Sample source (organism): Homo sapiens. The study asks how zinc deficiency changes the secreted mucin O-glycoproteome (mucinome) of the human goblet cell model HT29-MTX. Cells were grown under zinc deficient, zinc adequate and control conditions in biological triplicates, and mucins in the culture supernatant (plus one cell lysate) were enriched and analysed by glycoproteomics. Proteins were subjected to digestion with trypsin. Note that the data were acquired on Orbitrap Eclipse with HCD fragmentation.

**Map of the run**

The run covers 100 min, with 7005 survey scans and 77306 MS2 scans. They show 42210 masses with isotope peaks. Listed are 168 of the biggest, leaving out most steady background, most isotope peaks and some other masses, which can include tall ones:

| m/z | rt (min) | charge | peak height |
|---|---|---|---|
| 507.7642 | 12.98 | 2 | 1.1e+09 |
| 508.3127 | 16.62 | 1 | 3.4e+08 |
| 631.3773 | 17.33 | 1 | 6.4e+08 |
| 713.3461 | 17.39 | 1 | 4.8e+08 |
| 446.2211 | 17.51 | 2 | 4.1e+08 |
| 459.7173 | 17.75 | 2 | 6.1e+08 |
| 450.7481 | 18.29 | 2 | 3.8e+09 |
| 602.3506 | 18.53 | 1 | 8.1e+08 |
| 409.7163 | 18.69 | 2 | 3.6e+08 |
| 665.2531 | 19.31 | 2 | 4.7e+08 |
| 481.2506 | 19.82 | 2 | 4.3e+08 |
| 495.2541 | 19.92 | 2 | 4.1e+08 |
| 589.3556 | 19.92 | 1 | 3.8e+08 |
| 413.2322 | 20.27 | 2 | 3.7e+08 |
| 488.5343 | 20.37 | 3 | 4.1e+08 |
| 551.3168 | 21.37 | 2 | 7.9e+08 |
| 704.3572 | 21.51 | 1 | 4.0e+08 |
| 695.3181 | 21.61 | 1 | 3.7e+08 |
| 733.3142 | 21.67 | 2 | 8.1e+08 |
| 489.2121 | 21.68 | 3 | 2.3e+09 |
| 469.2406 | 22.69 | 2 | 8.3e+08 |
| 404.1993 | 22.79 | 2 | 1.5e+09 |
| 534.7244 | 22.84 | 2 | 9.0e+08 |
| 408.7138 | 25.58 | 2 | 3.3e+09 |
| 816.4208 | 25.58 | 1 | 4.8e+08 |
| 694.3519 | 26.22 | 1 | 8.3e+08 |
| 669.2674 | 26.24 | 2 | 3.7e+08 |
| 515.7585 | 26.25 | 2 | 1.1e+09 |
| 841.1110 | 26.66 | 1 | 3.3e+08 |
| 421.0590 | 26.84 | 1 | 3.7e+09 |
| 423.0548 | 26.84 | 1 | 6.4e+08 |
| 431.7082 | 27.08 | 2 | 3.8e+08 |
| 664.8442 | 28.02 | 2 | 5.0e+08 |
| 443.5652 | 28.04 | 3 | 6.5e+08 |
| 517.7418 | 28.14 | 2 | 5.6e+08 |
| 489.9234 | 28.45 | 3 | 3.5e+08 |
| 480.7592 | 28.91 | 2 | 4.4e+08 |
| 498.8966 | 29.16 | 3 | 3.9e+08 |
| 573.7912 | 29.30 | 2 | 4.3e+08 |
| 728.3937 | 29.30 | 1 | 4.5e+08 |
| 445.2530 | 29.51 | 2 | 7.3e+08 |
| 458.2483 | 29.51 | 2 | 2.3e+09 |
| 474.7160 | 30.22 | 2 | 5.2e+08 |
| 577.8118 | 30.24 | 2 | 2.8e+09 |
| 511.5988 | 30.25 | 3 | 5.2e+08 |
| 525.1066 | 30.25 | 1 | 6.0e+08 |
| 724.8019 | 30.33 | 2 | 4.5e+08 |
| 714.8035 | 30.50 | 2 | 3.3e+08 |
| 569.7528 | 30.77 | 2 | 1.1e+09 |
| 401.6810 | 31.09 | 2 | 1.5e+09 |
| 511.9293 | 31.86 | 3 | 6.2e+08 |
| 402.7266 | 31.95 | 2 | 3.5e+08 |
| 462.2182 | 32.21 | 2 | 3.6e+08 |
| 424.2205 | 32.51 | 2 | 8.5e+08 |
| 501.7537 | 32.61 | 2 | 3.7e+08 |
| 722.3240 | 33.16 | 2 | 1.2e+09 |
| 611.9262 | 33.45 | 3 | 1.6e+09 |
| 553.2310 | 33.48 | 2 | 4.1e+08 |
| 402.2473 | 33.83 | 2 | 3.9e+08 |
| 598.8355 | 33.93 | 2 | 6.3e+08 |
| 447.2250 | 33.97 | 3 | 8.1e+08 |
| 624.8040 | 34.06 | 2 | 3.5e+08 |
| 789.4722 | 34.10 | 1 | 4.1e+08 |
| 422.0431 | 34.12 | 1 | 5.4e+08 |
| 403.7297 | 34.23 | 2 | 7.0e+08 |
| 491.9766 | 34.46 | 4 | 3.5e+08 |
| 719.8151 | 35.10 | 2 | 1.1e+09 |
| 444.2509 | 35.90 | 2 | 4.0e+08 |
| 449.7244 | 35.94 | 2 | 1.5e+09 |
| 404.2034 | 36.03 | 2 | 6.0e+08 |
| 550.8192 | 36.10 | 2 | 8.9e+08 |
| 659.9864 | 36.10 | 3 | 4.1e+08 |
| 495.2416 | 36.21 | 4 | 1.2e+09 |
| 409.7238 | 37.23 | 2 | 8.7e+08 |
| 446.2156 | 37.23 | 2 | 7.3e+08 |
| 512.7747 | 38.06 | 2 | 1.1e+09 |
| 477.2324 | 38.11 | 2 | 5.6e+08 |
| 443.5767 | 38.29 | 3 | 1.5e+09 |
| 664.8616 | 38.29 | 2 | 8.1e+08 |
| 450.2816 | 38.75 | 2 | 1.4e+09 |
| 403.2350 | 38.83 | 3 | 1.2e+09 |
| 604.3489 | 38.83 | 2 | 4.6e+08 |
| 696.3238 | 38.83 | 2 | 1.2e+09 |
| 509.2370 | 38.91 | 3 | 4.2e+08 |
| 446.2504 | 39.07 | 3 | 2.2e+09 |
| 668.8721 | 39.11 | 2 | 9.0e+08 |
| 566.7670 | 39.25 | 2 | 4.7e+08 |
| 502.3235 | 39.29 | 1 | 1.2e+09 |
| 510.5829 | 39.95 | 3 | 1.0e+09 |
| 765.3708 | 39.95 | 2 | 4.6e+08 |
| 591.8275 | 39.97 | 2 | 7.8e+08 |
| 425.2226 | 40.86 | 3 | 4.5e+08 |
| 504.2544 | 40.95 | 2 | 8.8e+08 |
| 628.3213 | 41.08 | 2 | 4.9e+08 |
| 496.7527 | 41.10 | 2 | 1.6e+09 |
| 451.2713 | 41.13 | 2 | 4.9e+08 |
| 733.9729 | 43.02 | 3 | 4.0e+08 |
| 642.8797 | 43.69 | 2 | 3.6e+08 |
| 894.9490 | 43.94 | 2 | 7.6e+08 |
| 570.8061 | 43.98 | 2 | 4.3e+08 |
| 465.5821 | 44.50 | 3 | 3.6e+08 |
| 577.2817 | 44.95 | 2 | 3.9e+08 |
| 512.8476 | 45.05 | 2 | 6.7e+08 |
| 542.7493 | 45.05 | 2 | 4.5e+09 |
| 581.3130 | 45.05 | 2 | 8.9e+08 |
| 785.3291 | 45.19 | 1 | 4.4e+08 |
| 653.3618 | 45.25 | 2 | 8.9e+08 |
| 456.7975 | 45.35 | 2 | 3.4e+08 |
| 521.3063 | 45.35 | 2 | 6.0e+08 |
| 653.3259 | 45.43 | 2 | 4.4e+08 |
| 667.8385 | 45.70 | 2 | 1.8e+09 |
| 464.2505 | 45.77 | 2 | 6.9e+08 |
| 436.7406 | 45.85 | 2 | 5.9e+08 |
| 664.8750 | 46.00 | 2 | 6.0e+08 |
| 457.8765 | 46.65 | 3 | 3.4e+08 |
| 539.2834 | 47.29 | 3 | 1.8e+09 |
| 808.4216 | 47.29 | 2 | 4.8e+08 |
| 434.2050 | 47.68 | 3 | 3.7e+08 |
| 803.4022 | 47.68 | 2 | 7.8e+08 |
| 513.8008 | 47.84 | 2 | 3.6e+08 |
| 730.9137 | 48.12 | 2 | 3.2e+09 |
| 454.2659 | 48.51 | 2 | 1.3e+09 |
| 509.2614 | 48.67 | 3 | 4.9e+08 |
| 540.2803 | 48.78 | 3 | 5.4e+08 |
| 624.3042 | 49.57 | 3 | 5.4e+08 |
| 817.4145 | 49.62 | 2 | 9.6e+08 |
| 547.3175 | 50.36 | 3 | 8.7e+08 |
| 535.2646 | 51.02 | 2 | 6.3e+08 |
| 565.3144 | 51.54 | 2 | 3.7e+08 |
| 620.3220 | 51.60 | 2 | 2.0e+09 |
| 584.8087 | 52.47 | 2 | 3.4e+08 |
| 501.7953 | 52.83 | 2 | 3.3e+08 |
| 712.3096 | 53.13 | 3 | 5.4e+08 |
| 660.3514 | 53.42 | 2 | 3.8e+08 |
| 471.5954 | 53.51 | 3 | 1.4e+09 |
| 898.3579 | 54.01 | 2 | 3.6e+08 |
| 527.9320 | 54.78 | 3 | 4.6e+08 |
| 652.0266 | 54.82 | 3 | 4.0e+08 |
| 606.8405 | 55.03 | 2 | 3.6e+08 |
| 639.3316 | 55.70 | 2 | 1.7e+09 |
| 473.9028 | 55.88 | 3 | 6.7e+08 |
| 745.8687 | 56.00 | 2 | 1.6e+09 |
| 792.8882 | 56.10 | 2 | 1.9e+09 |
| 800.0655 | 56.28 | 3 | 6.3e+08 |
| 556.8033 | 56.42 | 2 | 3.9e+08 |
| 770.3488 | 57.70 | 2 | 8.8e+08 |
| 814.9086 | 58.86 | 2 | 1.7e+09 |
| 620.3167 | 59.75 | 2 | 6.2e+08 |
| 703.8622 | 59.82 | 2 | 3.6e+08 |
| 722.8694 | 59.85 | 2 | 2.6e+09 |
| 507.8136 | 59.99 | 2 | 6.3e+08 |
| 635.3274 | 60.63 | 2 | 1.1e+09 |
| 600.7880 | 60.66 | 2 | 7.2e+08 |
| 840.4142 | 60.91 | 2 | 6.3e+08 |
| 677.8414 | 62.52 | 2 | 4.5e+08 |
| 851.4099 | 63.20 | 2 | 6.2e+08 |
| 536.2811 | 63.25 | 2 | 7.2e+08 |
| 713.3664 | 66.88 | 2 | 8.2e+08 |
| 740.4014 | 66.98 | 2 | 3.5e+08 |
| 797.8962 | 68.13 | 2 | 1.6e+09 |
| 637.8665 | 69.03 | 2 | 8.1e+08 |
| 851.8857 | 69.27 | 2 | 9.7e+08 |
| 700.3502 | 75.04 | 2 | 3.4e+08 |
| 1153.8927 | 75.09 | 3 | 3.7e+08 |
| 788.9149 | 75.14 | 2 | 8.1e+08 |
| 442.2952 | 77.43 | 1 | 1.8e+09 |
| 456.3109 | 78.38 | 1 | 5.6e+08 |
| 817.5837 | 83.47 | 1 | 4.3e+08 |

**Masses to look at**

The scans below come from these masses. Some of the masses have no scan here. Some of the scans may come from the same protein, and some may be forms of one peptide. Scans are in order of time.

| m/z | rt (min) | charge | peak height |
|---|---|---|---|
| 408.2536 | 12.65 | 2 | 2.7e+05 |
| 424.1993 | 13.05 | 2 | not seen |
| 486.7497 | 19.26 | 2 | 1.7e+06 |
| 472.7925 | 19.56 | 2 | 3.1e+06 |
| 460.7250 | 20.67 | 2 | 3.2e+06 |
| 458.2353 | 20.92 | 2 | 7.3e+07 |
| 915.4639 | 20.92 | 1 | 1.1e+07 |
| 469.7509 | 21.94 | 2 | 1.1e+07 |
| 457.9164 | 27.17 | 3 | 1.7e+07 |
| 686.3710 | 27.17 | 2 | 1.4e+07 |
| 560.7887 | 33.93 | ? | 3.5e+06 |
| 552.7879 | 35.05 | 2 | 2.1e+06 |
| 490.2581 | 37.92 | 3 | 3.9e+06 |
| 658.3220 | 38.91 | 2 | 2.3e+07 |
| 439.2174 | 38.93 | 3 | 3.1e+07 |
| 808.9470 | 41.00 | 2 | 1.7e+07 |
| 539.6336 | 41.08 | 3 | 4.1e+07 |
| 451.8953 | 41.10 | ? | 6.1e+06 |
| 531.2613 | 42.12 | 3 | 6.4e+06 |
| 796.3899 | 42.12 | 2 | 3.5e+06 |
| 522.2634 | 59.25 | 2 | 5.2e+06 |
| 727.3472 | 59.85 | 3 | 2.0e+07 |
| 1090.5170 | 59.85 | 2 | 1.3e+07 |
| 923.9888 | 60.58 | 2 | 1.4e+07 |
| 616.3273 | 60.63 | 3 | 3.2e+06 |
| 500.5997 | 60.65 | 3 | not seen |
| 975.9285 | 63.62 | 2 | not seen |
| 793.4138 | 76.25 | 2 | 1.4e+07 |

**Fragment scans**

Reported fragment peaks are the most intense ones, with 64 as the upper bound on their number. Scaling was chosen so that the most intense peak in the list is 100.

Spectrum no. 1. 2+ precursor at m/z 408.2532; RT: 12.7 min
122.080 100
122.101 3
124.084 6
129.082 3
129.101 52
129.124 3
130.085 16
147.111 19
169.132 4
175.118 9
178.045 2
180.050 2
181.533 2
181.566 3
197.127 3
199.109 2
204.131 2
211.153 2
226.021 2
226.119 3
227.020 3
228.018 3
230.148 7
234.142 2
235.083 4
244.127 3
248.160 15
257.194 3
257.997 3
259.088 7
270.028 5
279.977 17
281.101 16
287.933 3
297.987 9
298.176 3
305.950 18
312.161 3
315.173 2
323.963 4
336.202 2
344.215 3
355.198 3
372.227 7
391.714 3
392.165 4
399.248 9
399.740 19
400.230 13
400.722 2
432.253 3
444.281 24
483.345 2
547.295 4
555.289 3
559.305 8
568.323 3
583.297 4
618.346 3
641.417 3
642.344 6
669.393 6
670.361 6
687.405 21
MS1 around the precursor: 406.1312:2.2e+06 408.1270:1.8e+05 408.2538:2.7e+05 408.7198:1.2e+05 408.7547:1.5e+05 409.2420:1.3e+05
Putative peptide: KKDPVTK (prob. 98%)
From: Oxysterol-binding protein 1 (OSBP, P22059)
What each peak is:
y1 147.111
y2 248.160
y4 444.281
y5 559.305
y6 687.405
b2 257.194
b3 372.227
b6 669.393
y1-H2O 129.101
y1-NH3 130.085
y2-H2O 230.148
b3-NH3 355.198
precursor-H2O^2+ 399.248
precursor-NH3^2+ 399.740
internal-PVT 298.176

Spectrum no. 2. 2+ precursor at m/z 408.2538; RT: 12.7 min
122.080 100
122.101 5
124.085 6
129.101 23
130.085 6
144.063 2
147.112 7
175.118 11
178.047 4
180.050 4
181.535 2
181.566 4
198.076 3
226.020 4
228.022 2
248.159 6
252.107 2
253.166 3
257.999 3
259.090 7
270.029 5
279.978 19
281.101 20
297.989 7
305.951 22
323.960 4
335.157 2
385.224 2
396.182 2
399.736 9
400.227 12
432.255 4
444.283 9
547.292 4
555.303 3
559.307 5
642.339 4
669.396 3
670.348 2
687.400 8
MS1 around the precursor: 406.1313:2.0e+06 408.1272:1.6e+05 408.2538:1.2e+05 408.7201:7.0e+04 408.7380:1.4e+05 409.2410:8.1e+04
Same precursor as scan 1 and at about the same time. The peaks in common include that scan's b6, y1, y2, y4, y5 and y6.
Putative peptide: KKDPVTK (prob. 90%)
From: Oxysterol-binding protein 1 (OSBP, P22059)
What each peak is:
y1 147.112
y2 248.159
y4 444.283
y5 559.307
y6 687.400
b6 669.396
y1-H2O 129.101
y1-NH3 130.085
precursor-NH3^2+ 399.736

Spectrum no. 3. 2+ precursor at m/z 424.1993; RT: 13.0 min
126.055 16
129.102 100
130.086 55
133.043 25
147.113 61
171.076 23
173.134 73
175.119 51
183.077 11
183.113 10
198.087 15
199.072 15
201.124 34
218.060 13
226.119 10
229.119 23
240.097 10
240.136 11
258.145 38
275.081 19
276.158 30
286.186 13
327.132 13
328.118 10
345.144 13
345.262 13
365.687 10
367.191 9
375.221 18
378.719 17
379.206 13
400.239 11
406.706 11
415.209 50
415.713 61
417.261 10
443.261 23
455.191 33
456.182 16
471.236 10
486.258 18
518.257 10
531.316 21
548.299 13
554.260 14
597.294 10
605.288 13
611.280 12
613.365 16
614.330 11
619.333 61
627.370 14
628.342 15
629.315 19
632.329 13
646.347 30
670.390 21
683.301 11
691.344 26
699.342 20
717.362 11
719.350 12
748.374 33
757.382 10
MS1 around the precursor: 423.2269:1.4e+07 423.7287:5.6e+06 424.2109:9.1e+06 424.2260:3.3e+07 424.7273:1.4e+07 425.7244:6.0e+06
Putative peptide: QAWEADK (prob. 75%) / another sequence or form (prob. 25%)
From: Nebulin (NEB, P20929), if the peptide is right
What each peak is:
y1 147.113
y6 719.350
y1-H2O 129.102
y1-NH3 130.086
b2-NH3 183.077

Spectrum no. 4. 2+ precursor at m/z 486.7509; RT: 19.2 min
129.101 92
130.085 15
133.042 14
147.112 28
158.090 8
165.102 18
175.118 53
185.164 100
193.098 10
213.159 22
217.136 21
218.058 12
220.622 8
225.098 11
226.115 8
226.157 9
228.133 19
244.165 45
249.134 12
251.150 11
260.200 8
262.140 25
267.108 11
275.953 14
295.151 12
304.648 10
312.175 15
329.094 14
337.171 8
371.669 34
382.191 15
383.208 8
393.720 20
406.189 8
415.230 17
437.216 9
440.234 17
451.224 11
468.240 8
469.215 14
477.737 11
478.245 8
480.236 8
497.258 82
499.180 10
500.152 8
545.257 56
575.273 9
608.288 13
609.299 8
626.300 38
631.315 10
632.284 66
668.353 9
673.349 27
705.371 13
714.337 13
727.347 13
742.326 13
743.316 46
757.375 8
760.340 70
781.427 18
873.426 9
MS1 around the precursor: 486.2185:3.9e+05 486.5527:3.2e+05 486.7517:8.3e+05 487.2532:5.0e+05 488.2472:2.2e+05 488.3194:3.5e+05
Putative peptide: VIQGC[Carbamidomethyl]GNPK (prob. 99%)
From: Glypican-1 (GPC1, P35052)
What each peak is:
y1 147.112
y2 244.165
y4 415.230
y6 632.284
y7 760.340
y8 873.426
y8^2+ 437.216
b2 213.159
y1-H2O 129.101
y1-NH3 130.085
y2-H2O 226.157
y7-NH3 743.316
a2 185.164
imm(C(cam)) 133.042

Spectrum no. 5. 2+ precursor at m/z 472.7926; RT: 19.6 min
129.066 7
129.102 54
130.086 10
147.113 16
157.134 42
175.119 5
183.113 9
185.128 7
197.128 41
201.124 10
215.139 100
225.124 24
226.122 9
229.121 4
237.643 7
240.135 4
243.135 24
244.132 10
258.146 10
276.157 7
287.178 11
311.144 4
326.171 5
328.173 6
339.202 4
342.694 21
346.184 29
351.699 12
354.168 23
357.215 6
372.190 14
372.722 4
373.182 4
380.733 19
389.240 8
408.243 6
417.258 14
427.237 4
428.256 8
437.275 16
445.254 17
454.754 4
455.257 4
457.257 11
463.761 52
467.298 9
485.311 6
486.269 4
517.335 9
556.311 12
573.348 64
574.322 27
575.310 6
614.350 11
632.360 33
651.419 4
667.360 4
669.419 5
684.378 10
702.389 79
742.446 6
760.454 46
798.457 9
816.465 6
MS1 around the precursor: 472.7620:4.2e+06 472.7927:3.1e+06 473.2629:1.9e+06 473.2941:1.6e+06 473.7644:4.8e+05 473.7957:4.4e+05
Putative peptide: ALKDKIEK (prob. 70%) / AIKDKIEK (prob. 25%)
I/L variants: identical fragment masses.
From: Endoplasmin (HSP90B1, P14625) (or a close relative)
What each peak is for the first candidate:
y1 147.113
y2 276.157
y3 389.240
y4 517.335
y5 632.360
y6 760.454
y6^2+ 380.733
y7^2+ 437.275
b2 185.128
b4 428.256
b6 669.419
y1-H2O 129.102
y1-NH3 130.086
y2-H2O 258.146
y5-H2O 614.350
y6-H2O 742.446
b6-H2O 651.419
a2 157.134
internal-LKD 357.215
internal-LKDK 485.311

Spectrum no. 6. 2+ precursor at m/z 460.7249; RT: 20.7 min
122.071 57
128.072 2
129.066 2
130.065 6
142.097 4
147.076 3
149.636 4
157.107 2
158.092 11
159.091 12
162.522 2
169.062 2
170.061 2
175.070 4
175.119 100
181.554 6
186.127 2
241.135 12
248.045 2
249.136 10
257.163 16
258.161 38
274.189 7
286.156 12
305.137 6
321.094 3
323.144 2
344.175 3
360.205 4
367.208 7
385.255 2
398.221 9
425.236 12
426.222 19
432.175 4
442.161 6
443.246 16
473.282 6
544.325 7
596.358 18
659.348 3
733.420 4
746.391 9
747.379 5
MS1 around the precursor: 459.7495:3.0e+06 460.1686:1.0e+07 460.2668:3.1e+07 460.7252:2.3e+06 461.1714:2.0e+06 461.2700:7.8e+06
Putative peptide: SSSDALQGR (prob. 98%)
From: Serine incorporator 5 (SERINC5, Q86VE9)
What each peak is:
y1 175.119
y3 360.205
y4 473.282
y5 544.325
y6 659.348
y7 746.391
b2 175.070
y1-H2O 157.107
y1-NH3 158.092
a2 147.076

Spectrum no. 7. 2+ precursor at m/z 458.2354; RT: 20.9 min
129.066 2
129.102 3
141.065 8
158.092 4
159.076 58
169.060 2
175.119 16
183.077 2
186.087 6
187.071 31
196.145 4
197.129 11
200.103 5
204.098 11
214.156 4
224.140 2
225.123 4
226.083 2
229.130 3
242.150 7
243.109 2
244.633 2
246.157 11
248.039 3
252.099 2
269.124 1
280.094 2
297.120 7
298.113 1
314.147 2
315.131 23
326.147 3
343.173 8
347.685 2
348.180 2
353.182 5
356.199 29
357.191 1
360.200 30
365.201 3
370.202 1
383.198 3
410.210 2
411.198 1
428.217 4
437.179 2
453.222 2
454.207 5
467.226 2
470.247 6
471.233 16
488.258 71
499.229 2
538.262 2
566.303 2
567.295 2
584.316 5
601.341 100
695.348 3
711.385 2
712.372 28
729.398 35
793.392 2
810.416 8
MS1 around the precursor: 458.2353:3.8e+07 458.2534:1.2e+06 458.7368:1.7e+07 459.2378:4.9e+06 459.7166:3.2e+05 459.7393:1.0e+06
Putative peptide: DAQLQNAR (prob. 99%)
From: Keratin, type I cytoskeletal 20 (KRT20, P35900) (or a close relative)
What each peak is:
y1 175.119
y2 246.157
y3 360.200
y4 488.258
y4^2+ 244.633
y5 601.341
y6 729.398
y6^2+ 365.201
b2 187.071
b3 315.131
b4 428.217
y1-NH3 158.092
y2-NH3 229.130
y3-NH3 343.173
y4-H2O 470.247
y4-NH3 471.233
y5-NH3 584.316
y6-NH3 712.372
b2-H2O 169.060
b3-H2O 297.120
b5-H2O 538.262
a2 159.076
internal-NA 186.087
internal-AQ 200.103
internal-QL-CO 214.156
internal-QL 242.150
internal-QN 243.109
internal-QNA 314.147

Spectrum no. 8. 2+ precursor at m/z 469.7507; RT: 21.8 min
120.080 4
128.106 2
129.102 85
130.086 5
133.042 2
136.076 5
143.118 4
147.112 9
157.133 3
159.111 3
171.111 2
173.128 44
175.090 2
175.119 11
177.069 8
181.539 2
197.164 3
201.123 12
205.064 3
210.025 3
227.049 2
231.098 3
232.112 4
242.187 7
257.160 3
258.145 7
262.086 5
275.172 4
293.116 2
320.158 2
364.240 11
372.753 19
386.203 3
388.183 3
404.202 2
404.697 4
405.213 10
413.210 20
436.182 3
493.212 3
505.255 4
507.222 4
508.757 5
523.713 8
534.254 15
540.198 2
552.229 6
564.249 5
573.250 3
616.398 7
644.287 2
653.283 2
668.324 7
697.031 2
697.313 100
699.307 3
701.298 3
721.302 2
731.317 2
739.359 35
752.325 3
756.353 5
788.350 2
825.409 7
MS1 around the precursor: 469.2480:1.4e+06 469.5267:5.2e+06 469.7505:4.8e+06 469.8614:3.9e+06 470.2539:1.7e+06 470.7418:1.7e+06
Putative peptide: LKYETER (prob. 95%)
From: Keratin, type I cytoskeletal 20 (KRT20, P35900) (or a close relative)
What each peak is:
y1 175.119
y3 405.213
y4 534.254
y5 697.313
y6 825.409
y6^2+ 413.210
b2 242.187
y3-NH3 388.183
y6-H2O^2+ 404.202
y6-NH3^2+ 404.697
imm(Y) 136.076

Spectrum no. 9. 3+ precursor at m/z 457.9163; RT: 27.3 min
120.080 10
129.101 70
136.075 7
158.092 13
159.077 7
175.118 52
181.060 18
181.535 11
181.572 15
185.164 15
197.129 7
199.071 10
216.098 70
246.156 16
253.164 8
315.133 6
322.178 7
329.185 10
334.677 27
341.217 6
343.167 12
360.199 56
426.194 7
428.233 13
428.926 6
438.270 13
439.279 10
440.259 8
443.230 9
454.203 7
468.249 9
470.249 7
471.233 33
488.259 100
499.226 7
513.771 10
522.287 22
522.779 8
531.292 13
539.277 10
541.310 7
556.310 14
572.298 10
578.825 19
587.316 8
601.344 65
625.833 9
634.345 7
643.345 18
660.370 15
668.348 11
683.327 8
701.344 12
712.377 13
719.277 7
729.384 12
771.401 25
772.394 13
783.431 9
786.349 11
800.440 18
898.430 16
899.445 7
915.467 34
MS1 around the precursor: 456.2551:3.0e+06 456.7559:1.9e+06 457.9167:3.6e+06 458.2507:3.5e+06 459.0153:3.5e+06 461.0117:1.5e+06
Compared with scan 7, this peptide measures about 456.27 Da heavier. The peaks in common include that scan's y1, y2, y3, y4 and y5. Shifted by that mass: that scan's b2 to 643.345 (b6 here), b3 to 771.401 (b7 here).
Putative peptide: SQIKDAQLQNAR (prob. 99%)
From: Keratin, type I cytoskeletal 20 (KRT20, P35900) (or a close relative)
What each peak is:
y1 175.118
y2 246.156
y3 360.199
y4 488.259
y5 601.344
y7 800.440
y8 915.467
y9^2+ 522.287
y10^2+ 578.825
b2 216.098
b3 329.185
b5 572.298
b6 643.345
b6^2+ 322.178
b7 771.401
y1-NH3 158.092
y3-NH3 343.167
y4-H2O 470.249
y4-NH3 471.233
y6-NH3 712.377
y8-NH3 898.430
y9-NH3^2+ 513.771
y11-NH3^2+ 634.345
b2-NH3 199.071
b4-NH3 440.259
internal-DAQ 315.133
internal-KDAQ 443.230

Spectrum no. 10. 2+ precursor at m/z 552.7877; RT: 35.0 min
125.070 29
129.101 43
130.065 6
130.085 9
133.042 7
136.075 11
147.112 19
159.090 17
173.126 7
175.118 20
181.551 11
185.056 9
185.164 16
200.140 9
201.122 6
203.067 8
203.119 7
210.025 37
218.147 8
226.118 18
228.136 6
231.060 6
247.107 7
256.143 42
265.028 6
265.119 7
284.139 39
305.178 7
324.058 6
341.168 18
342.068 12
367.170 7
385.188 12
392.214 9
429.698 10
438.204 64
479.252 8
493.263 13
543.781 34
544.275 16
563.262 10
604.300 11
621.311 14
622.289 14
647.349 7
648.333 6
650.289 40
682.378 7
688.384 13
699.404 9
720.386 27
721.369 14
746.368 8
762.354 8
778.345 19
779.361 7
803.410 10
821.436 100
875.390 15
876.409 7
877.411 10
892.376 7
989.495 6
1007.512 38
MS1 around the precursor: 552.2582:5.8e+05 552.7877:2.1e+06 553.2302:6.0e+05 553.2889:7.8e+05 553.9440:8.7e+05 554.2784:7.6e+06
Putative peptide: PWTVQTSSAK (prob. 99%)
From: Tryptophan--tRNA ligase, cytoplasmic (WARS1, P23381)
What each peak is:
y1 147.112
y2 218.147
y3 305.178
y4 392.214
y5 493.263
y6 621.311
y7 720.386
y8 821.436
y9 1007.512
b2 284.139
b3 385.188
y1-H2O 129.101
y1-NH3 130.085
y2-H2O 200.140
y2-NH3 201.122
y6-NH3 604.300
y8-H2O 803.410
y9-H2O 989.495
b3-H2O 367.170
a2 256.143
precursor-H2O^2+ 543.781
precursor-NH3^2+ 544.275
imm(W) 159.090

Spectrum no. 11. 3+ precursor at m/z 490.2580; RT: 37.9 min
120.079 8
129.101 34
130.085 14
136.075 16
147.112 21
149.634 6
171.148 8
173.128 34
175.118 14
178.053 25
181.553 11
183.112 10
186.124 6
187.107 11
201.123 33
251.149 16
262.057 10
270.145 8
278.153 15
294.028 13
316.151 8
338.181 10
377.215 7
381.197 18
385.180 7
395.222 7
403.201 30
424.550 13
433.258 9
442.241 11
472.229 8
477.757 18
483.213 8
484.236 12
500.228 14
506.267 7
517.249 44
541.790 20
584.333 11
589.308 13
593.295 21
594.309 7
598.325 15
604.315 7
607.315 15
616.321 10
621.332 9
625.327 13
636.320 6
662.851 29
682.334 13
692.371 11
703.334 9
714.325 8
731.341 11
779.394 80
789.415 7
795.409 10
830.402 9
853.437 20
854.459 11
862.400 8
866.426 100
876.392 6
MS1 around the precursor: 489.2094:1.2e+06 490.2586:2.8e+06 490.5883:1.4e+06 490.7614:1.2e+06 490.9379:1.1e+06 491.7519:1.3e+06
Putative peptide: LHSISSIDVNGGNR (prob. 90%)
From: Low-density lipoprotein receptor (LDLR, P01130)
What each peak is:
y1 175.118
y4 403.201
y5 517.249
y6 616.321
y7 731.341
b2 251.149
b3 338.181
b6 625.327
b8 853.437
y5-NH3 500.228
y7-NH3 714.325
b4-H2O 433.258
b6-H2O 607.315
internal-SID 316.151

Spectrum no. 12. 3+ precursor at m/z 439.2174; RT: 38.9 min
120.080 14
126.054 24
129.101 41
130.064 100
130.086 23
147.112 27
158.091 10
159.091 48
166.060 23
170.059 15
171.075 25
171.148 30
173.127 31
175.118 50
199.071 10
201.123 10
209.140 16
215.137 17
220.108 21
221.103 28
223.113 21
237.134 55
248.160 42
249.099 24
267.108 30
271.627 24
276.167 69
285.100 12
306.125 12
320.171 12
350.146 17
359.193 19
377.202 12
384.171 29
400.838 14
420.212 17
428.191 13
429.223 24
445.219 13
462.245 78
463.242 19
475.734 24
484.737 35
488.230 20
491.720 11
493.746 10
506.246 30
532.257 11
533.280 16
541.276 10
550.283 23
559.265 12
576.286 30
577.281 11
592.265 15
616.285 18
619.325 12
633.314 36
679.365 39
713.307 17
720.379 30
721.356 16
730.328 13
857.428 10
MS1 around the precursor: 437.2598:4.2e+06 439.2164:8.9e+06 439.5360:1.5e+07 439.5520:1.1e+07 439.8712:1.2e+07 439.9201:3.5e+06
Putative peptide: ESLEHTLEETK (prob. 99%)
From: Keratin, type I cytoskeletal 20 (KRT20, P35900) (or a close relative)
What each peak is:
y1 147.112
y2 248.160
y3 377.202
y4 506.246
y5 619.325
y6 720.379
y7 857.428
y7^2+ 429.223
y8^2+ 493.746
y9^2+ 550.283
y1-H2O 129.101
y1-NH3 130.086
y3-H2O 359.193
y4-H2O 488.230
y7-H2O^2+ 420.212
y8-H2O^2+ 484.737
y9-H2O^2+ 541.276
b2-H2O 199.071

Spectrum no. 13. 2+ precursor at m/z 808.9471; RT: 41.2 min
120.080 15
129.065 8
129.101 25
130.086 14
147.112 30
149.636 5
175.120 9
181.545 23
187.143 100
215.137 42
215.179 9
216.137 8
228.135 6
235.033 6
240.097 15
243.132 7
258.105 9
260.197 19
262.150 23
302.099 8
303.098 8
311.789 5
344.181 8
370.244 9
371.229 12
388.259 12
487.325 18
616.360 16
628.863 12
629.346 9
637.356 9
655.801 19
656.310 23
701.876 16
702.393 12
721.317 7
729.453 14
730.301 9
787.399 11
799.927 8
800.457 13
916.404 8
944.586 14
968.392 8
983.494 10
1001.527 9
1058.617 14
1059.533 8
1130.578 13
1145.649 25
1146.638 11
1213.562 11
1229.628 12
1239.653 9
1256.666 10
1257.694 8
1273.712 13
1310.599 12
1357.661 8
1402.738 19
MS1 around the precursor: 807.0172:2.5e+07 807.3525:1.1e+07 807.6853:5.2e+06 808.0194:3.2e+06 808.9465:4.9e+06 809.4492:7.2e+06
Putative peptide: TLEQSNSKLEVQIK (prob. 99%)
From: Keratin, type I cytoskeletal 20 (KRT20, P35900) (or a close relative)
What each peak is:
y1 147.112
y2 260.197
y3 388.259
y4 487.325
y5 616.360
y6 729.453
y8 944.586
y9 1058.617
y10 1145.649
y11 1273.712
y11^2+ 637.356
y12 1402.738
y12^2+ 701.876
b2 215.137
b3 344.181
b9 1001.527
b10 1130.578
b11 1229.628
y1-H2O 129.101
y1-NH3 130.086
y3-H2O 370.244
y3-NH3 371.229
y11-NH3 1256.666
a2 187.143
precursor-H2O^2+ 799.927
internal-VQ 228.135
internal-LE 243.132

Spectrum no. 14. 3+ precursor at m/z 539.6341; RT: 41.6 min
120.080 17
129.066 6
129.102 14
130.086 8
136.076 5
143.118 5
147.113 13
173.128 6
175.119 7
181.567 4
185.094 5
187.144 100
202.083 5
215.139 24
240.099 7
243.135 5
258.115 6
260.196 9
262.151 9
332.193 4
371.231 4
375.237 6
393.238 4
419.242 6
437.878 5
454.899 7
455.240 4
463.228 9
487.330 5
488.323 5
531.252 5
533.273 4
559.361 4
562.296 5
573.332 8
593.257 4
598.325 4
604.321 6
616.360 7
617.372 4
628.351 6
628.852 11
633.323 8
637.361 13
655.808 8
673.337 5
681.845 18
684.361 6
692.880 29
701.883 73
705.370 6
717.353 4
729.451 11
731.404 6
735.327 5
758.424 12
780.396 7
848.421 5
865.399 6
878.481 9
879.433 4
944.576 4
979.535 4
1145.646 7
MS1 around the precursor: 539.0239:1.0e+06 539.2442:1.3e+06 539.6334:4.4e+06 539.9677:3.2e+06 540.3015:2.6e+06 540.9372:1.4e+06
The same neutral mass as scan 13, at another charge and at about the same time. Recurring here: scan 13's y2, y4, y5, y6, y8, y10, y11^2+ and y12^2+.
Putative peptide: TLEQSNSKLEVQIK (prob. 99%)
From: Keratin, type I cytoskeletal 20 (KRT20, P35900) (or a close relative)
What each peak is:
y1 147.113
y2 260.196
y4 487.330
y5 616.360
y6 729.451
y8 944.576
y10 1145.646
y10^2+ 573.332
y11^2+ 637.361
y12^2+ 701.883
y13^2+ 758.424
b2 215.139
y1-H2O 129.102
y1-NH3 130.086
y3-NH3 371.231
y11-H2O^2+ 628.351
y11-NH3^2+ 628.852
y12-H2O^2+ 692.880
a2 187.144
internal-SN 202.083
internal-LE 243.135
Apparently also in the isolation window: DPC[Carbamidomethyl]TANPFR, charge 2, m/z 539.24; its peaks: y1 175.119, y3 419.242, y5 604.321, y6 705.370, y7 865.399

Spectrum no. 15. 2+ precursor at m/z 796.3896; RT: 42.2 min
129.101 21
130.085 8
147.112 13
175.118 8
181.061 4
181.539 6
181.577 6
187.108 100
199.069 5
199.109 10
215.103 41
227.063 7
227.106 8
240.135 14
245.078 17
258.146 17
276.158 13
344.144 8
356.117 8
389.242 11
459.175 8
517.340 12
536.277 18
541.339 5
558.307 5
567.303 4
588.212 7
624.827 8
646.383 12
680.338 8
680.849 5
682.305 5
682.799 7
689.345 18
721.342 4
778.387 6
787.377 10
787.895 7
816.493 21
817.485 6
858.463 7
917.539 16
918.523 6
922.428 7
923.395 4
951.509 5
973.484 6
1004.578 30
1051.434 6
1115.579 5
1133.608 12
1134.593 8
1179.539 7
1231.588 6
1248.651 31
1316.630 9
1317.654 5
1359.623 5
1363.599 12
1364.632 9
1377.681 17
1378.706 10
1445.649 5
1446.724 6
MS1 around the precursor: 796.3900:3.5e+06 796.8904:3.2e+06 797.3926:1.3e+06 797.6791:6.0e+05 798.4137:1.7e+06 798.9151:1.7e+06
Putative peptide: DVEDESTGLEKIEK (prob. 99%)
From: Serpin B5 (SERPINB5, P36952)
What each peak is:
y1 147.112
y2 276.158
y3 389.242
y4 517.340
y5 646.383
y7 816.493
y8 917.539
y9 1004.578
y10 1133.608
y10^2+ 567.303
y11 1248.651
y11^2+ 624.827
y12 1377.681
y12^2+ 689.345
b2 215.103
b3 344.144
b4 459.175
b5 588.212
b12 1316.630
b13 1445.649
y1-H2O 129.101
y1-NH3 130.085
y2-H2O 258.146
y10-H2O 1115.579
y10-H2O^2+ 558.307
y11-NH3 1231.588
y12-H2O^2+ 680.338
a2 187.108
precursor-H2O^2+ 787.377
precursor-NH3^2+ 787.895
internal-ED 245.078

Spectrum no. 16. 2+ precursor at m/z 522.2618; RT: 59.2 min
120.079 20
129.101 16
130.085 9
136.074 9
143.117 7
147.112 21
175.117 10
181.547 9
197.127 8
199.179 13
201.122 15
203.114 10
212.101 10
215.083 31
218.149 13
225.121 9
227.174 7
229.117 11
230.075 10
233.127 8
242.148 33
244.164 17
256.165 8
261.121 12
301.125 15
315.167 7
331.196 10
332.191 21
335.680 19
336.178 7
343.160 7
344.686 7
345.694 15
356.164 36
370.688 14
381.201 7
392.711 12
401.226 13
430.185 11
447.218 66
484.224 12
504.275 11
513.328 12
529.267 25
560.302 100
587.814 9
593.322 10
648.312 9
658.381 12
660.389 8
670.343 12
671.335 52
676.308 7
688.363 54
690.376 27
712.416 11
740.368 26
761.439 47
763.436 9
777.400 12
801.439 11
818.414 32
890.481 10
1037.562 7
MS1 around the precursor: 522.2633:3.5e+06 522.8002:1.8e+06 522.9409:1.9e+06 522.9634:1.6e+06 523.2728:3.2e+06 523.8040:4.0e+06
Putative peptide: C[Pyro-carbamidomethyl]VLQIDNAK (prob. 75%) / another sequence or form (prob. 25%)
From: Keratin, type I cytoskeletal 20 (KRT20, P35900) (or a close relative), if the peptide is right
What each peak is:
y1 147.112
y2 218.149
y3 332.191
y4 447.218
y5 560.302
y6 688.363
y6^2+ 344.686
y7 801.439
y7^2+ 401.226
b3 356.164
b4 484.224
y1-H2O 129.101
y1-NH3 130.085
y2-NH3 201.122
y3-NH3 315.167
y4-NH3 430.185
y6-H2O 670.343
y6-NH3 671.335
y6-H2O^2+ 335.680
y6-NH3^2+ 336.178
y7-NH3^2+ 392.711
a2 215.083
internal-ID 229.117
internal-DN 230.075
internal-LQ 242.148
internal-IDN 343.160

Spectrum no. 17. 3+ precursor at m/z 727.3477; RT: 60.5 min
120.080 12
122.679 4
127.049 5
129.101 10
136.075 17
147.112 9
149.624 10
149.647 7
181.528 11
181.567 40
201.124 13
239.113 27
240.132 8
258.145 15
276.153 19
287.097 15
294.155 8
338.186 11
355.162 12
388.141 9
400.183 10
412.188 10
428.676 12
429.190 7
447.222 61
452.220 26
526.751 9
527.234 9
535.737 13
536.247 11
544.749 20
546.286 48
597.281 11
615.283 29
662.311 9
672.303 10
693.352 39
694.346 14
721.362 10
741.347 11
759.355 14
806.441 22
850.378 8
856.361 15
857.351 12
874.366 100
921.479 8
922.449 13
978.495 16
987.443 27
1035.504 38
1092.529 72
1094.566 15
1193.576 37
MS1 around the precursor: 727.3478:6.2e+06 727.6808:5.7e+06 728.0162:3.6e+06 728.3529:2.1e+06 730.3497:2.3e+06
Putative peptide: HTVNYGSDLTGGGDLFVGNEK (prob. 99%)
From: Keratin, type I cytoskeletal 20 (KRT20, P35900) (or a close relative)
What each peak is:
y1 147.112
y2 276.153
y4 447.222
y5 546.286
y6 693.352
y7 806.441
y8 921.479
y9 978.495
y10 1035.504
y11 1092.529
y12 1193.576
b2 239.113
b3 338.186
b4 452.220
b5 615.283
b6 672.303
b7 759.355
b8 874.366
b9 987.443
b10^2+ 544.749
y1-H2O 129.101
y2-H2O 258.145
b5-H2O 597.281
b8-H2O 856.361
b8-NH3 857.351
b8-H2O^2+ 428.676
b10-NH3^2+ 536.247
internal-TV 201.124
internal-GGGD 287.097
internal-VGNE 400.183
imm(F) 120.080
imm(Y) 136.075

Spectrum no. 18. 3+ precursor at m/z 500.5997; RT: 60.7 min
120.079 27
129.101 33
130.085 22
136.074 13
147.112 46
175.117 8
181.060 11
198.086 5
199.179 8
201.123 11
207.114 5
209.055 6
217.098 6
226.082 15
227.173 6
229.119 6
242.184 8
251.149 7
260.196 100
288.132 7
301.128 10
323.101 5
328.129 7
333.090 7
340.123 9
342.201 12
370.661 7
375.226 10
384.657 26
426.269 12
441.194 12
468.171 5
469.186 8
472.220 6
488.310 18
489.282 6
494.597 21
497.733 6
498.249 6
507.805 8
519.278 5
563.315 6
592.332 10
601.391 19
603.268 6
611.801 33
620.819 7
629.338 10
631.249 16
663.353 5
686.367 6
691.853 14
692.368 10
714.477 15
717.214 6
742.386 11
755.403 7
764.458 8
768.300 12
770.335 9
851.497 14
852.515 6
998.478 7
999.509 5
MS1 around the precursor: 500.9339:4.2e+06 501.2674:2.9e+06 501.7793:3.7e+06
Putative peptide: QNNEYHILLDIK (prob. 99%)
From: Keratin, type I cytoskeletal 20 (KRT20, P35900) (or a close relative)
What each peak is:
y1 147.112
y2 260.196
y3 375.226
y4 488.310
y5 601.391
y6 714.477
y7^2+ 426.269
y8^2+ 507.805
y10^2+ 629.338
y11^2+ 686.367
y1-H2O 129.101
y1-NH3 130.085
y9-H2O^2+ 563.315
b2-NH3 226.082
b3-NH3 340.123
b5-H2O 631.249
b6-H2O 768.300
b6-H2O^2+ 384.657
b7-H2O^2+ 441.194
b8-H2O^2+ 497.733
b10-H2O^2+ 611.801
precursor-H2O^3+ 494.597
internal-IL-CO 199.179
internal-LD-CO 201.123
internal-IL 227.173
internal-LD 229.119
internal-HI 251.149
internal-YH 301.128
internal-LLD 342.201
imm(Y) 136.074

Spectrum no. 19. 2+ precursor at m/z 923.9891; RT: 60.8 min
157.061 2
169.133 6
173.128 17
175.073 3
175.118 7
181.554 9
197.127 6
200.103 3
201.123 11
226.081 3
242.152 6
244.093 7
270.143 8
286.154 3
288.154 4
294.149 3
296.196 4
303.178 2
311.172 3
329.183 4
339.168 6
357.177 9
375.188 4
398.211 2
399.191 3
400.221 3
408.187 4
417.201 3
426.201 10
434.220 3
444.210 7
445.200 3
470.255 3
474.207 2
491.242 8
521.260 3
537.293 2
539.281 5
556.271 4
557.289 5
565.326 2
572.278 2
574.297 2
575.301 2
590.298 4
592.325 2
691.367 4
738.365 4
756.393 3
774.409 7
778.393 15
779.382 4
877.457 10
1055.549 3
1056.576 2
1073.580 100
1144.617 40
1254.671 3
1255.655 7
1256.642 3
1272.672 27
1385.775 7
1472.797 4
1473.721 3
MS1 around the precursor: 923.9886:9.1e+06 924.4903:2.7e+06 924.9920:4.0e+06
Putative peptide: SLSSSLQAPVVSTVGMQR (prob. 99%)
From: Keratin, type I cytoskeletal 20 (KRT20, P35900) (or a close relative)
What each peak is:
y1 175.118
y2 303.178
y3 434.220
y4 491.242
y5 590.298
y6 691.367
y7 778.393
y8 877.457
y10 1073.580
y10^2+ 537.293
y11 1144.617
y12 1272.672
y13 1385.775
y14 1472.797
b2 201.123
b3 288.154
b4 375.188
b6 575.301
b8 774.409
y2-NH3 286.154
y4-NH3 474.207
y10-H2O 1055.549
y12-H2O 1254.671
y12-NH3 1255.655
b3-H2O 270.143
b4-H2O 357.177
b5-H2O 444.210
b6-H2O 557.289
b8-H2O 756.393
a2 173.128
internal-SS-H2O 157.061
internal-PV-CO 169.133
internal-SS 175.073
internal-PV 197.127
internal-QA 200.103
internal-LQ 242.152
internal-PVV 296.196
internal-SLQ-H2O 311.172
internal-SLQ 329.183
internal-SLQA 400.221

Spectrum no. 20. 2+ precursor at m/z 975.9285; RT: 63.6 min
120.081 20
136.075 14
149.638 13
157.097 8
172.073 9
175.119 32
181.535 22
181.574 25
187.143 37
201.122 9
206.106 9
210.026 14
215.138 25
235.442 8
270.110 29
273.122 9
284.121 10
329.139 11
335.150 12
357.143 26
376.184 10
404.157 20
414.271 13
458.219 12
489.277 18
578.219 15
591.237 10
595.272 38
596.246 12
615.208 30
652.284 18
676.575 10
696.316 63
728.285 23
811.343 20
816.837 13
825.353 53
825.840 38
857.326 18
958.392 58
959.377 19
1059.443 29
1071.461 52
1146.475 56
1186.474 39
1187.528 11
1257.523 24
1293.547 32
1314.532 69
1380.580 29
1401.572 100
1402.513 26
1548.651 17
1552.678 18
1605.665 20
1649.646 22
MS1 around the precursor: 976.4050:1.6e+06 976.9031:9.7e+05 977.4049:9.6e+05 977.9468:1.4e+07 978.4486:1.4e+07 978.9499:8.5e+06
Putative peptide: TLSPGDSFSTFDTPYC[Carbamidomethyl]R (prob. 99%)
From: Omega-amidase NIT2 (NIT2, Q9NQR4)
What each peak is:
y1 175.119
y2 335.150
y4 595.272
y5 696.316
y6 811.343
y7 958.392
y8 1059.443
y9 1146.475
y10 1293.547
y11 1380.580
y14^2+ 825.353
b2 215.138
y14-NH3^2+ 816.837
a2 187.143
internal-PGD 270.110
internal-PGDSFS 591.237
imm(F) 120.081
imm(Y) 136.075

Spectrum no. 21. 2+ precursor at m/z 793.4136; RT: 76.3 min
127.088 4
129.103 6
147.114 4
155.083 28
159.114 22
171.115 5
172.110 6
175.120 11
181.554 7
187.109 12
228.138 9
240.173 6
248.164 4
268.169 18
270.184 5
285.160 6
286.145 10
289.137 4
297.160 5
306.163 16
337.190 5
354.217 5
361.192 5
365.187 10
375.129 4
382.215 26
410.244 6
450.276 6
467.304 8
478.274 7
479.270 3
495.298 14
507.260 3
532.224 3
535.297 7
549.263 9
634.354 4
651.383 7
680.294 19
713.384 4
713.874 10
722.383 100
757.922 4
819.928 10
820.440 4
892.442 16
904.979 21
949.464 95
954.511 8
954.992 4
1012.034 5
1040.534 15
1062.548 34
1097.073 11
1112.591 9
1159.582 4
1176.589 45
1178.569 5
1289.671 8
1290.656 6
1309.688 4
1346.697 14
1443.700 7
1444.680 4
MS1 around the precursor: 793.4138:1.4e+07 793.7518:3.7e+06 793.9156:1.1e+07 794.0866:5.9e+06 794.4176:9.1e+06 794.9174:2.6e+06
Putative peptide: AAPGLNLGVIMNEMR (prob. 99%)
From: Keratin, type I cytoskeletal 20 (KRT20, P35900) (or a close relative)
What each peak is:
y1 175.120
y2 306.163
y5 680.294
y7 892.442
y8 949.464
y9 1062.548
y10 1176.589
y11 1289.671
y12 1346.697
y13^2+ 722.383
b4 297.160
b5 410.244
y2-NH3 289.137
y4-NH3 532.224
y10-NH3 1159.582
y13-H2O^2+ 713.384
y13-NH3^2+ 713.874
b6-NH3 507.260
internal-PG-CO 127.088
internal-PG 155.083
internal-GL 171.115
internal-LN 228.138
internal-PGL 268.169
internal-LGV 270.184
internal-GLN 285.160
internal-PGLNL 495.298

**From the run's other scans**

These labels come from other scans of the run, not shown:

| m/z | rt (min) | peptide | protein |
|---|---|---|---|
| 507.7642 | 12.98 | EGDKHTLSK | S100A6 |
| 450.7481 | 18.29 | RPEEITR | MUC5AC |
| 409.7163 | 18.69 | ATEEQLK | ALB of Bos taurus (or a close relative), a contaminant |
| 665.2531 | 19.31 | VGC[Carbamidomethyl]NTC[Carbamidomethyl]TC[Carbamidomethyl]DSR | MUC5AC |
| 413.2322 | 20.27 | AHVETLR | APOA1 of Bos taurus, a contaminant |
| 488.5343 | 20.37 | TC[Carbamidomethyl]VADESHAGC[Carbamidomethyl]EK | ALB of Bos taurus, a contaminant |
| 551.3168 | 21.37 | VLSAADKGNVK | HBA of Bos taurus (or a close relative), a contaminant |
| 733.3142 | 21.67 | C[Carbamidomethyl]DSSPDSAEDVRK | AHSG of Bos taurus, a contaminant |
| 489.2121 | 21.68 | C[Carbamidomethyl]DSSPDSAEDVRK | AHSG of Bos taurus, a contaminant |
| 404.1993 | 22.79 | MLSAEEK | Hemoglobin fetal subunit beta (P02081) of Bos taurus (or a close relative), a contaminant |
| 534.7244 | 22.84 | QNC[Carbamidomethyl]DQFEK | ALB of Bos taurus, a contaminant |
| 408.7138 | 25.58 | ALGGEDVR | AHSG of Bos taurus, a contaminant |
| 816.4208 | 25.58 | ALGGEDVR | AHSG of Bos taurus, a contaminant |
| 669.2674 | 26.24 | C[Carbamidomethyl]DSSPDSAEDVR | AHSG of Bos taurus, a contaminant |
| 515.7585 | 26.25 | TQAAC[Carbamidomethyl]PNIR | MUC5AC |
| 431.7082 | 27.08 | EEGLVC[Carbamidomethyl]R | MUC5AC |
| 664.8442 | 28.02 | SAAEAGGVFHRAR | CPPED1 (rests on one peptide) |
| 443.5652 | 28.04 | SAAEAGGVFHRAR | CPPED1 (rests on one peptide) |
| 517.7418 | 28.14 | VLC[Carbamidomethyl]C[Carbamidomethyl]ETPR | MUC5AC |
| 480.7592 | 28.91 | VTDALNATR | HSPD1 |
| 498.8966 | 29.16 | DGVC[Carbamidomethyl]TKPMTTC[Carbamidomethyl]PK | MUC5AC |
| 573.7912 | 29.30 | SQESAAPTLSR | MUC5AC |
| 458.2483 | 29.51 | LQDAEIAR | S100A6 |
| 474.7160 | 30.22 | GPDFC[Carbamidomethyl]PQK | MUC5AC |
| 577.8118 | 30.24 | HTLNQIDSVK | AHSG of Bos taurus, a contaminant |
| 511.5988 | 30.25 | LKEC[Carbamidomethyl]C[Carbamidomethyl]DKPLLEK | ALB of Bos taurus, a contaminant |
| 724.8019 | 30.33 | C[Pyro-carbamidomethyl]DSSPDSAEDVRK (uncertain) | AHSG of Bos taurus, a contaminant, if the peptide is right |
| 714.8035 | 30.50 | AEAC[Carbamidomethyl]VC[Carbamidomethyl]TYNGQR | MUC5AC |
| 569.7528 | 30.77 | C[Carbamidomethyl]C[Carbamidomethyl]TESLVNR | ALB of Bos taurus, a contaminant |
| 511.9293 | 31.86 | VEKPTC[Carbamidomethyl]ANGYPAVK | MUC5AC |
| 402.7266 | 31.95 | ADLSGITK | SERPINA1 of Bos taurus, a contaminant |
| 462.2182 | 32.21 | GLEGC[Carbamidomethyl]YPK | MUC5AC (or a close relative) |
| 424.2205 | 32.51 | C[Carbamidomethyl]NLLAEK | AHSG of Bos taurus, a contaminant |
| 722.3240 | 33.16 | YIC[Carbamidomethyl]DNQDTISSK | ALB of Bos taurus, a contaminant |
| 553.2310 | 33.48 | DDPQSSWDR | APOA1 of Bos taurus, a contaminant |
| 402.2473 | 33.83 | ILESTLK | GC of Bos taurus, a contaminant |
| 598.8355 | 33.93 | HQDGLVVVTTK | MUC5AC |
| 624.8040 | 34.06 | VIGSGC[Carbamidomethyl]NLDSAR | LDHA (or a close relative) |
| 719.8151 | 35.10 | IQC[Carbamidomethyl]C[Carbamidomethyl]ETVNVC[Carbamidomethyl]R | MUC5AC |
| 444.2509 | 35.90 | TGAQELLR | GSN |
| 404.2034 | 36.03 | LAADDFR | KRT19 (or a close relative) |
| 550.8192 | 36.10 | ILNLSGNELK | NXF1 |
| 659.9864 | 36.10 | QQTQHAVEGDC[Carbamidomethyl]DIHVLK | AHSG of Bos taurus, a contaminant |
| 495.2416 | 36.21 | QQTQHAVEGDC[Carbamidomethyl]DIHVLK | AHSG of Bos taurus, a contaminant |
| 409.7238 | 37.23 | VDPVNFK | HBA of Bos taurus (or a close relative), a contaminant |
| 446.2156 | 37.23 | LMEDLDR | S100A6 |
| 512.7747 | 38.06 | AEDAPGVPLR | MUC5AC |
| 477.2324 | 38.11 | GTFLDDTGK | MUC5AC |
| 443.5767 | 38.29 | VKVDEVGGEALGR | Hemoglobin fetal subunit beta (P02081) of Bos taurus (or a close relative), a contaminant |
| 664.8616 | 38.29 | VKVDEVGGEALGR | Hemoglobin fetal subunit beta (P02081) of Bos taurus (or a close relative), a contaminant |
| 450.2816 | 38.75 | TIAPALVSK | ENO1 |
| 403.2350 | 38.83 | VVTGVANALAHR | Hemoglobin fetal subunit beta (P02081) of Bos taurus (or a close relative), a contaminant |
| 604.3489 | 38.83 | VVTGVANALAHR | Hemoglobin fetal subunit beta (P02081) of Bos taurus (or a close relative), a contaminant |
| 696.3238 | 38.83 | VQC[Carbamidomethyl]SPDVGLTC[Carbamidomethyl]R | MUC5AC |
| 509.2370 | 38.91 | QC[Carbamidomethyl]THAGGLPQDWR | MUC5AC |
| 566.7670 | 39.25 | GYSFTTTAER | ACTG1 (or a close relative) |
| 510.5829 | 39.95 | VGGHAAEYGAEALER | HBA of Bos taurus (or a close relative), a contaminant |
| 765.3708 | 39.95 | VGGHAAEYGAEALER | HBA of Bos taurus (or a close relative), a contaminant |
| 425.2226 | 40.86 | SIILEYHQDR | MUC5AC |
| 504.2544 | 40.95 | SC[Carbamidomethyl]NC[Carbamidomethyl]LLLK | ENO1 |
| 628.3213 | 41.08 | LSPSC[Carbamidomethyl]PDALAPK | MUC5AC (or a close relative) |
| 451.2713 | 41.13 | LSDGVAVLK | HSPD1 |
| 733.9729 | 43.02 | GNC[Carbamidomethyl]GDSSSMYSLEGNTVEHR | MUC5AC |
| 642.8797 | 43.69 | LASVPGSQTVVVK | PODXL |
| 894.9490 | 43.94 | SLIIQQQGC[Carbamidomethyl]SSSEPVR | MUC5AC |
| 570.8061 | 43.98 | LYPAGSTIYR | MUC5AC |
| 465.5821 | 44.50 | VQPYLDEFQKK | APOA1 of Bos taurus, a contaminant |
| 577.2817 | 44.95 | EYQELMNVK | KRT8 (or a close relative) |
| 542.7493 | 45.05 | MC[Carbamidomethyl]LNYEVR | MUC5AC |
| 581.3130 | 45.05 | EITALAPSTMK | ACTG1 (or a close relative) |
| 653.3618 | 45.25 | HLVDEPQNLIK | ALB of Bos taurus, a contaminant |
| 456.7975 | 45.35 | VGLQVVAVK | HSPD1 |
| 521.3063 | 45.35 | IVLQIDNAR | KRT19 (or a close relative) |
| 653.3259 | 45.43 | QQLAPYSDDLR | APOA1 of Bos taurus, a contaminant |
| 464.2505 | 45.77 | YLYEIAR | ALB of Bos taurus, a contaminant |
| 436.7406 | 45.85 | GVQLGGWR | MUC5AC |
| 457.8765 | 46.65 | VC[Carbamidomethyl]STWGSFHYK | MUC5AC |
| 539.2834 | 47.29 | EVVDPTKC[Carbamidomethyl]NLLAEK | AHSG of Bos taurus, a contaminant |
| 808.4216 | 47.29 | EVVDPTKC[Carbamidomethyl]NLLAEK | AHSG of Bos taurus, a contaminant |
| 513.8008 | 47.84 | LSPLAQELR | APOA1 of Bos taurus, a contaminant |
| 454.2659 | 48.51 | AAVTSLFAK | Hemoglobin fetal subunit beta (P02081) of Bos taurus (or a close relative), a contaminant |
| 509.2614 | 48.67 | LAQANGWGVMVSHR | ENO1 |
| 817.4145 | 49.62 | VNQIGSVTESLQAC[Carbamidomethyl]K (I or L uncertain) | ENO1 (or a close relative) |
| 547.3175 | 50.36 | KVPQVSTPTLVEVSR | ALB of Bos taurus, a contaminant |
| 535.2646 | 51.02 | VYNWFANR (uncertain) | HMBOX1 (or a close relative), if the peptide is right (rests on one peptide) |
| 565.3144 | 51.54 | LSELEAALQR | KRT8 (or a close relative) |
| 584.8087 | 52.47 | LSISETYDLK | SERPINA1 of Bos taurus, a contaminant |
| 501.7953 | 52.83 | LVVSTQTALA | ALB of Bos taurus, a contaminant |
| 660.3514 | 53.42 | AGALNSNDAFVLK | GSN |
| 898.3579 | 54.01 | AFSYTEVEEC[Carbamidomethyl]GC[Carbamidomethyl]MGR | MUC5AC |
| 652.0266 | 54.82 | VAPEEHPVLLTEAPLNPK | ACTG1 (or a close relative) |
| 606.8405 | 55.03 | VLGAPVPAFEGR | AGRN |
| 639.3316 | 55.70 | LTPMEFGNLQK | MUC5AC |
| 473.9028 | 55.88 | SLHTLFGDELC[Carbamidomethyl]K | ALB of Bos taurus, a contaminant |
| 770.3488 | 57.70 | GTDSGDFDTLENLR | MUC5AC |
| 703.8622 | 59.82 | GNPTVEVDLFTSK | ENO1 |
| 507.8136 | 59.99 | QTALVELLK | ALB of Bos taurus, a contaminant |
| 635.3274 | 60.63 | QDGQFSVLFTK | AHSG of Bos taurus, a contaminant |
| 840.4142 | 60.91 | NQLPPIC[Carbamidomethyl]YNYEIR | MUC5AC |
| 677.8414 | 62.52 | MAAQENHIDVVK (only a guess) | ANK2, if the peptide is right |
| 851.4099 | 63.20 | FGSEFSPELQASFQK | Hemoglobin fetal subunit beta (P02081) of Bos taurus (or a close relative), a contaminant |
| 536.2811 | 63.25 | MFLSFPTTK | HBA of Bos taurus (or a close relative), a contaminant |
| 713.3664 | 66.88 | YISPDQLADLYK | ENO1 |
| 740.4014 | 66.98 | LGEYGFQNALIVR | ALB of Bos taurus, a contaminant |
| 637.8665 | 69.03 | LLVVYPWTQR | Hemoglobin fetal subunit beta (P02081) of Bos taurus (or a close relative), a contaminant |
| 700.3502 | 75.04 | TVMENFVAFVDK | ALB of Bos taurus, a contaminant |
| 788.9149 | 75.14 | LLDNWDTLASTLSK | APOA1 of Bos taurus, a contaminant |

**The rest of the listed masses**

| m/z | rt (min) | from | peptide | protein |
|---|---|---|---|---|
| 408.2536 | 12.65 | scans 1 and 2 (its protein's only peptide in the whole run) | KKDPVTK | OSBP (rests on one peptide) |
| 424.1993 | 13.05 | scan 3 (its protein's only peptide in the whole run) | QAWEADK (uncertain) | NEB, if the peptide is right (rests on one peptide) |
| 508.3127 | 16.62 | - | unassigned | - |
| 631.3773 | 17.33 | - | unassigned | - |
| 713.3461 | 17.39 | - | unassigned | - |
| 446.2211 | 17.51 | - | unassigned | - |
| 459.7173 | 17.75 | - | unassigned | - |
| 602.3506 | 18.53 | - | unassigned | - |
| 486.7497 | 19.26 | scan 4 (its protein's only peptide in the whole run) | VIQGC[Carbamidomethyl]GNPK | GPC1 (rests on one peptide) |
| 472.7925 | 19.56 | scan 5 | ALKDKIEK (I or L uncertain) | HSP90B1 (or a close relative) |
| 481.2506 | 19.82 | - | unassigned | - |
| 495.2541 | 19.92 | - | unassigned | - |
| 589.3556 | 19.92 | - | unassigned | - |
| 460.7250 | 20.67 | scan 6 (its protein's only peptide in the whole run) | SSSDALQGR | SERINC5 (rests on one peptide) |
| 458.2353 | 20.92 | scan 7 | DAQLQNAR | KRT20 (or a close relative) |
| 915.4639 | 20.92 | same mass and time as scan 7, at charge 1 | DAQLQNAR | KRT20 (or a close relative) |
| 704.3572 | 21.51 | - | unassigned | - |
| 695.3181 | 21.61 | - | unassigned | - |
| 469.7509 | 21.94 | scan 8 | LKYETER | KRT20 (or a close relative) |
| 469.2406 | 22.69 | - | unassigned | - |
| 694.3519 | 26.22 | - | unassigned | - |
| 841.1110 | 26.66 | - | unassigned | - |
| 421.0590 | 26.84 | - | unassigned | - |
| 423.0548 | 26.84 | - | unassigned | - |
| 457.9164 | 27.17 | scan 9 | SQIKDAQLQNAR | KRT20 (or a close relative) |
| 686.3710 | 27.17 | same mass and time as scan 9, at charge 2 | SQIKDAQLQNAR | KRT20 (or a close relative) |
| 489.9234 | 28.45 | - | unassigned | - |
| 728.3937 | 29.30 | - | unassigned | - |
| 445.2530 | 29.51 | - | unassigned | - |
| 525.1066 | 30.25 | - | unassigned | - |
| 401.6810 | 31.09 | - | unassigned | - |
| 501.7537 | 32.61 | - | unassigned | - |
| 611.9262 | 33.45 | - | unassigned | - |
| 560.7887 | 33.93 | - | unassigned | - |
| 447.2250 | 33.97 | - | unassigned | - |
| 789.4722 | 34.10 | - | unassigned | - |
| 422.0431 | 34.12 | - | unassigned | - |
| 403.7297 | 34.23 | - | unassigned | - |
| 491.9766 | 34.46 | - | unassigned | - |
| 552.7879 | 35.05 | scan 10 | PWTVQTSSAK | WARS1 |
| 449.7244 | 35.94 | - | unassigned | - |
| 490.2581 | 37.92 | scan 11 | LHSISSIDVNGGNR | LDLR |
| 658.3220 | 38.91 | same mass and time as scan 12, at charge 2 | ESLEHTLEETK | KRT20 (or a close relative) |
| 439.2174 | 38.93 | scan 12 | ESLEHTLEETK | KRT20 (or a close relative) |
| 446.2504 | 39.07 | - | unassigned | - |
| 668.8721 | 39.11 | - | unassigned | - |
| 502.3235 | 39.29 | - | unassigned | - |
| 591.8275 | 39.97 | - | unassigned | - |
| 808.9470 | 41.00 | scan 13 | TLEQSNSKLEVQIK | KRT20 (or a close relative) |
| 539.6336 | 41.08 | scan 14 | TLEQSNSKLEVQIK | KRT20 (or a close relative) |
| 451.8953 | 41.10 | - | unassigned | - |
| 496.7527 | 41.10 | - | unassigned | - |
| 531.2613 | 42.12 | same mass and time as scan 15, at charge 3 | DVEDESTGLEKIEK | SERPINB5 |
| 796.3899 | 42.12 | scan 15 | DVEDESTGLEKIEK | SERPINB5 |
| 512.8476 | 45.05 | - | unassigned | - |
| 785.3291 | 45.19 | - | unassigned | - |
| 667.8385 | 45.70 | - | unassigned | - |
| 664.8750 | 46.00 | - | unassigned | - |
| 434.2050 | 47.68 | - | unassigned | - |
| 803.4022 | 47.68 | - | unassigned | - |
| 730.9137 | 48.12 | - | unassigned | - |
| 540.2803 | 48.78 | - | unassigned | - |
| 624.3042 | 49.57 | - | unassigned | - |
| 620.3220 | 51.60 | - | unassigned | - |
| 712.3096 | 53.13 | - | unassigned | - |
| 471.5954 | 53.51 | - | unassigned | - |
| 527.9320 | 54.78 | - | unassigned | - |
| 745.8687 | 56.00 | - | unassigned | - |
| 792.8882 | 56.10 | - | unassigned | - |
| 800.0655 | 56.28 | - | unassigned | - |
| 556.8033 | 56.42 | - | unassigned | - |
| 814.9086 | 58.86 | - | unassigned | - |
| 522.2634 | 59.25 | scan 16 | C[Pyro-carbamidomethyl]VLQIDNAK (uncertain) | KRT20 (or a close relative), if the peptide is right |
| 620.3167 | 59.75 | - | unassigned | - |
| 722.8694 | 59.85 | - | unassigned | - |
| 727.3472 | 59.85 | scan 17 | HTVNYGSDLTGGGDLFVGNEK | KRT20 (or a close relative) |
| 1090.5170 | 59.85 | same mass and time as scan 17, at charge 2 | HTVNYGSDLTGGGDLFVGNEK | KRT20 (or a close relative) |
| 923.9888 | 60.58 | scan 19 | SLSSSLQAPVVSTVGMQR | KRT20 (or a close relative) |
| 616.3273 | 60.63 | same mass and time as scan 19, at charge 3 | SLSSSLQAPVVSTVGMQR | KRT20 (or a close relative) |
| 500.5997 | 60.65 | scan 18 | QNNEYHILLDIK | KRT20 (or a close relative) |
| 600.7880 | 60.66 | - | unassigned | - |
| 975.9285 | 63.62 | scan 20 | TLSPGDSFSTFDTPYC[Carbamidomethyl]R | NIT2 |
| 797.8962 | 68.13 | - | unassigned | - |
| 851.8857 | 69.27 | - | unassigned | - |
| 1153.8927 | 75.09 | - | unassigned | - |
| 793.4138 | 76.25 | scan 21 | AAPGLNLGVIMNEMR | KRT20 (or a close relative) |
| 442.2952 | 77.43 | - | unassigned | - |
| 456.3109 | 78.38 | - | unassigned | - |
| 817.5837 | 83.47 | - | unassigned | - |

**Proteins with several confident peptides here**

- Scans 7, 8, 9, 12, 13, 14, 17, 18, 19 and 21: 9 peptides of Keratin, type I cytoskeletal 20 (KRT20, P35900). These scans cover residues 11-28, 51-71, 90-103, 129-140, 157-163, 229-243, 308-318 and 349-360 of its 424 residues. Scan 16 may belong here too.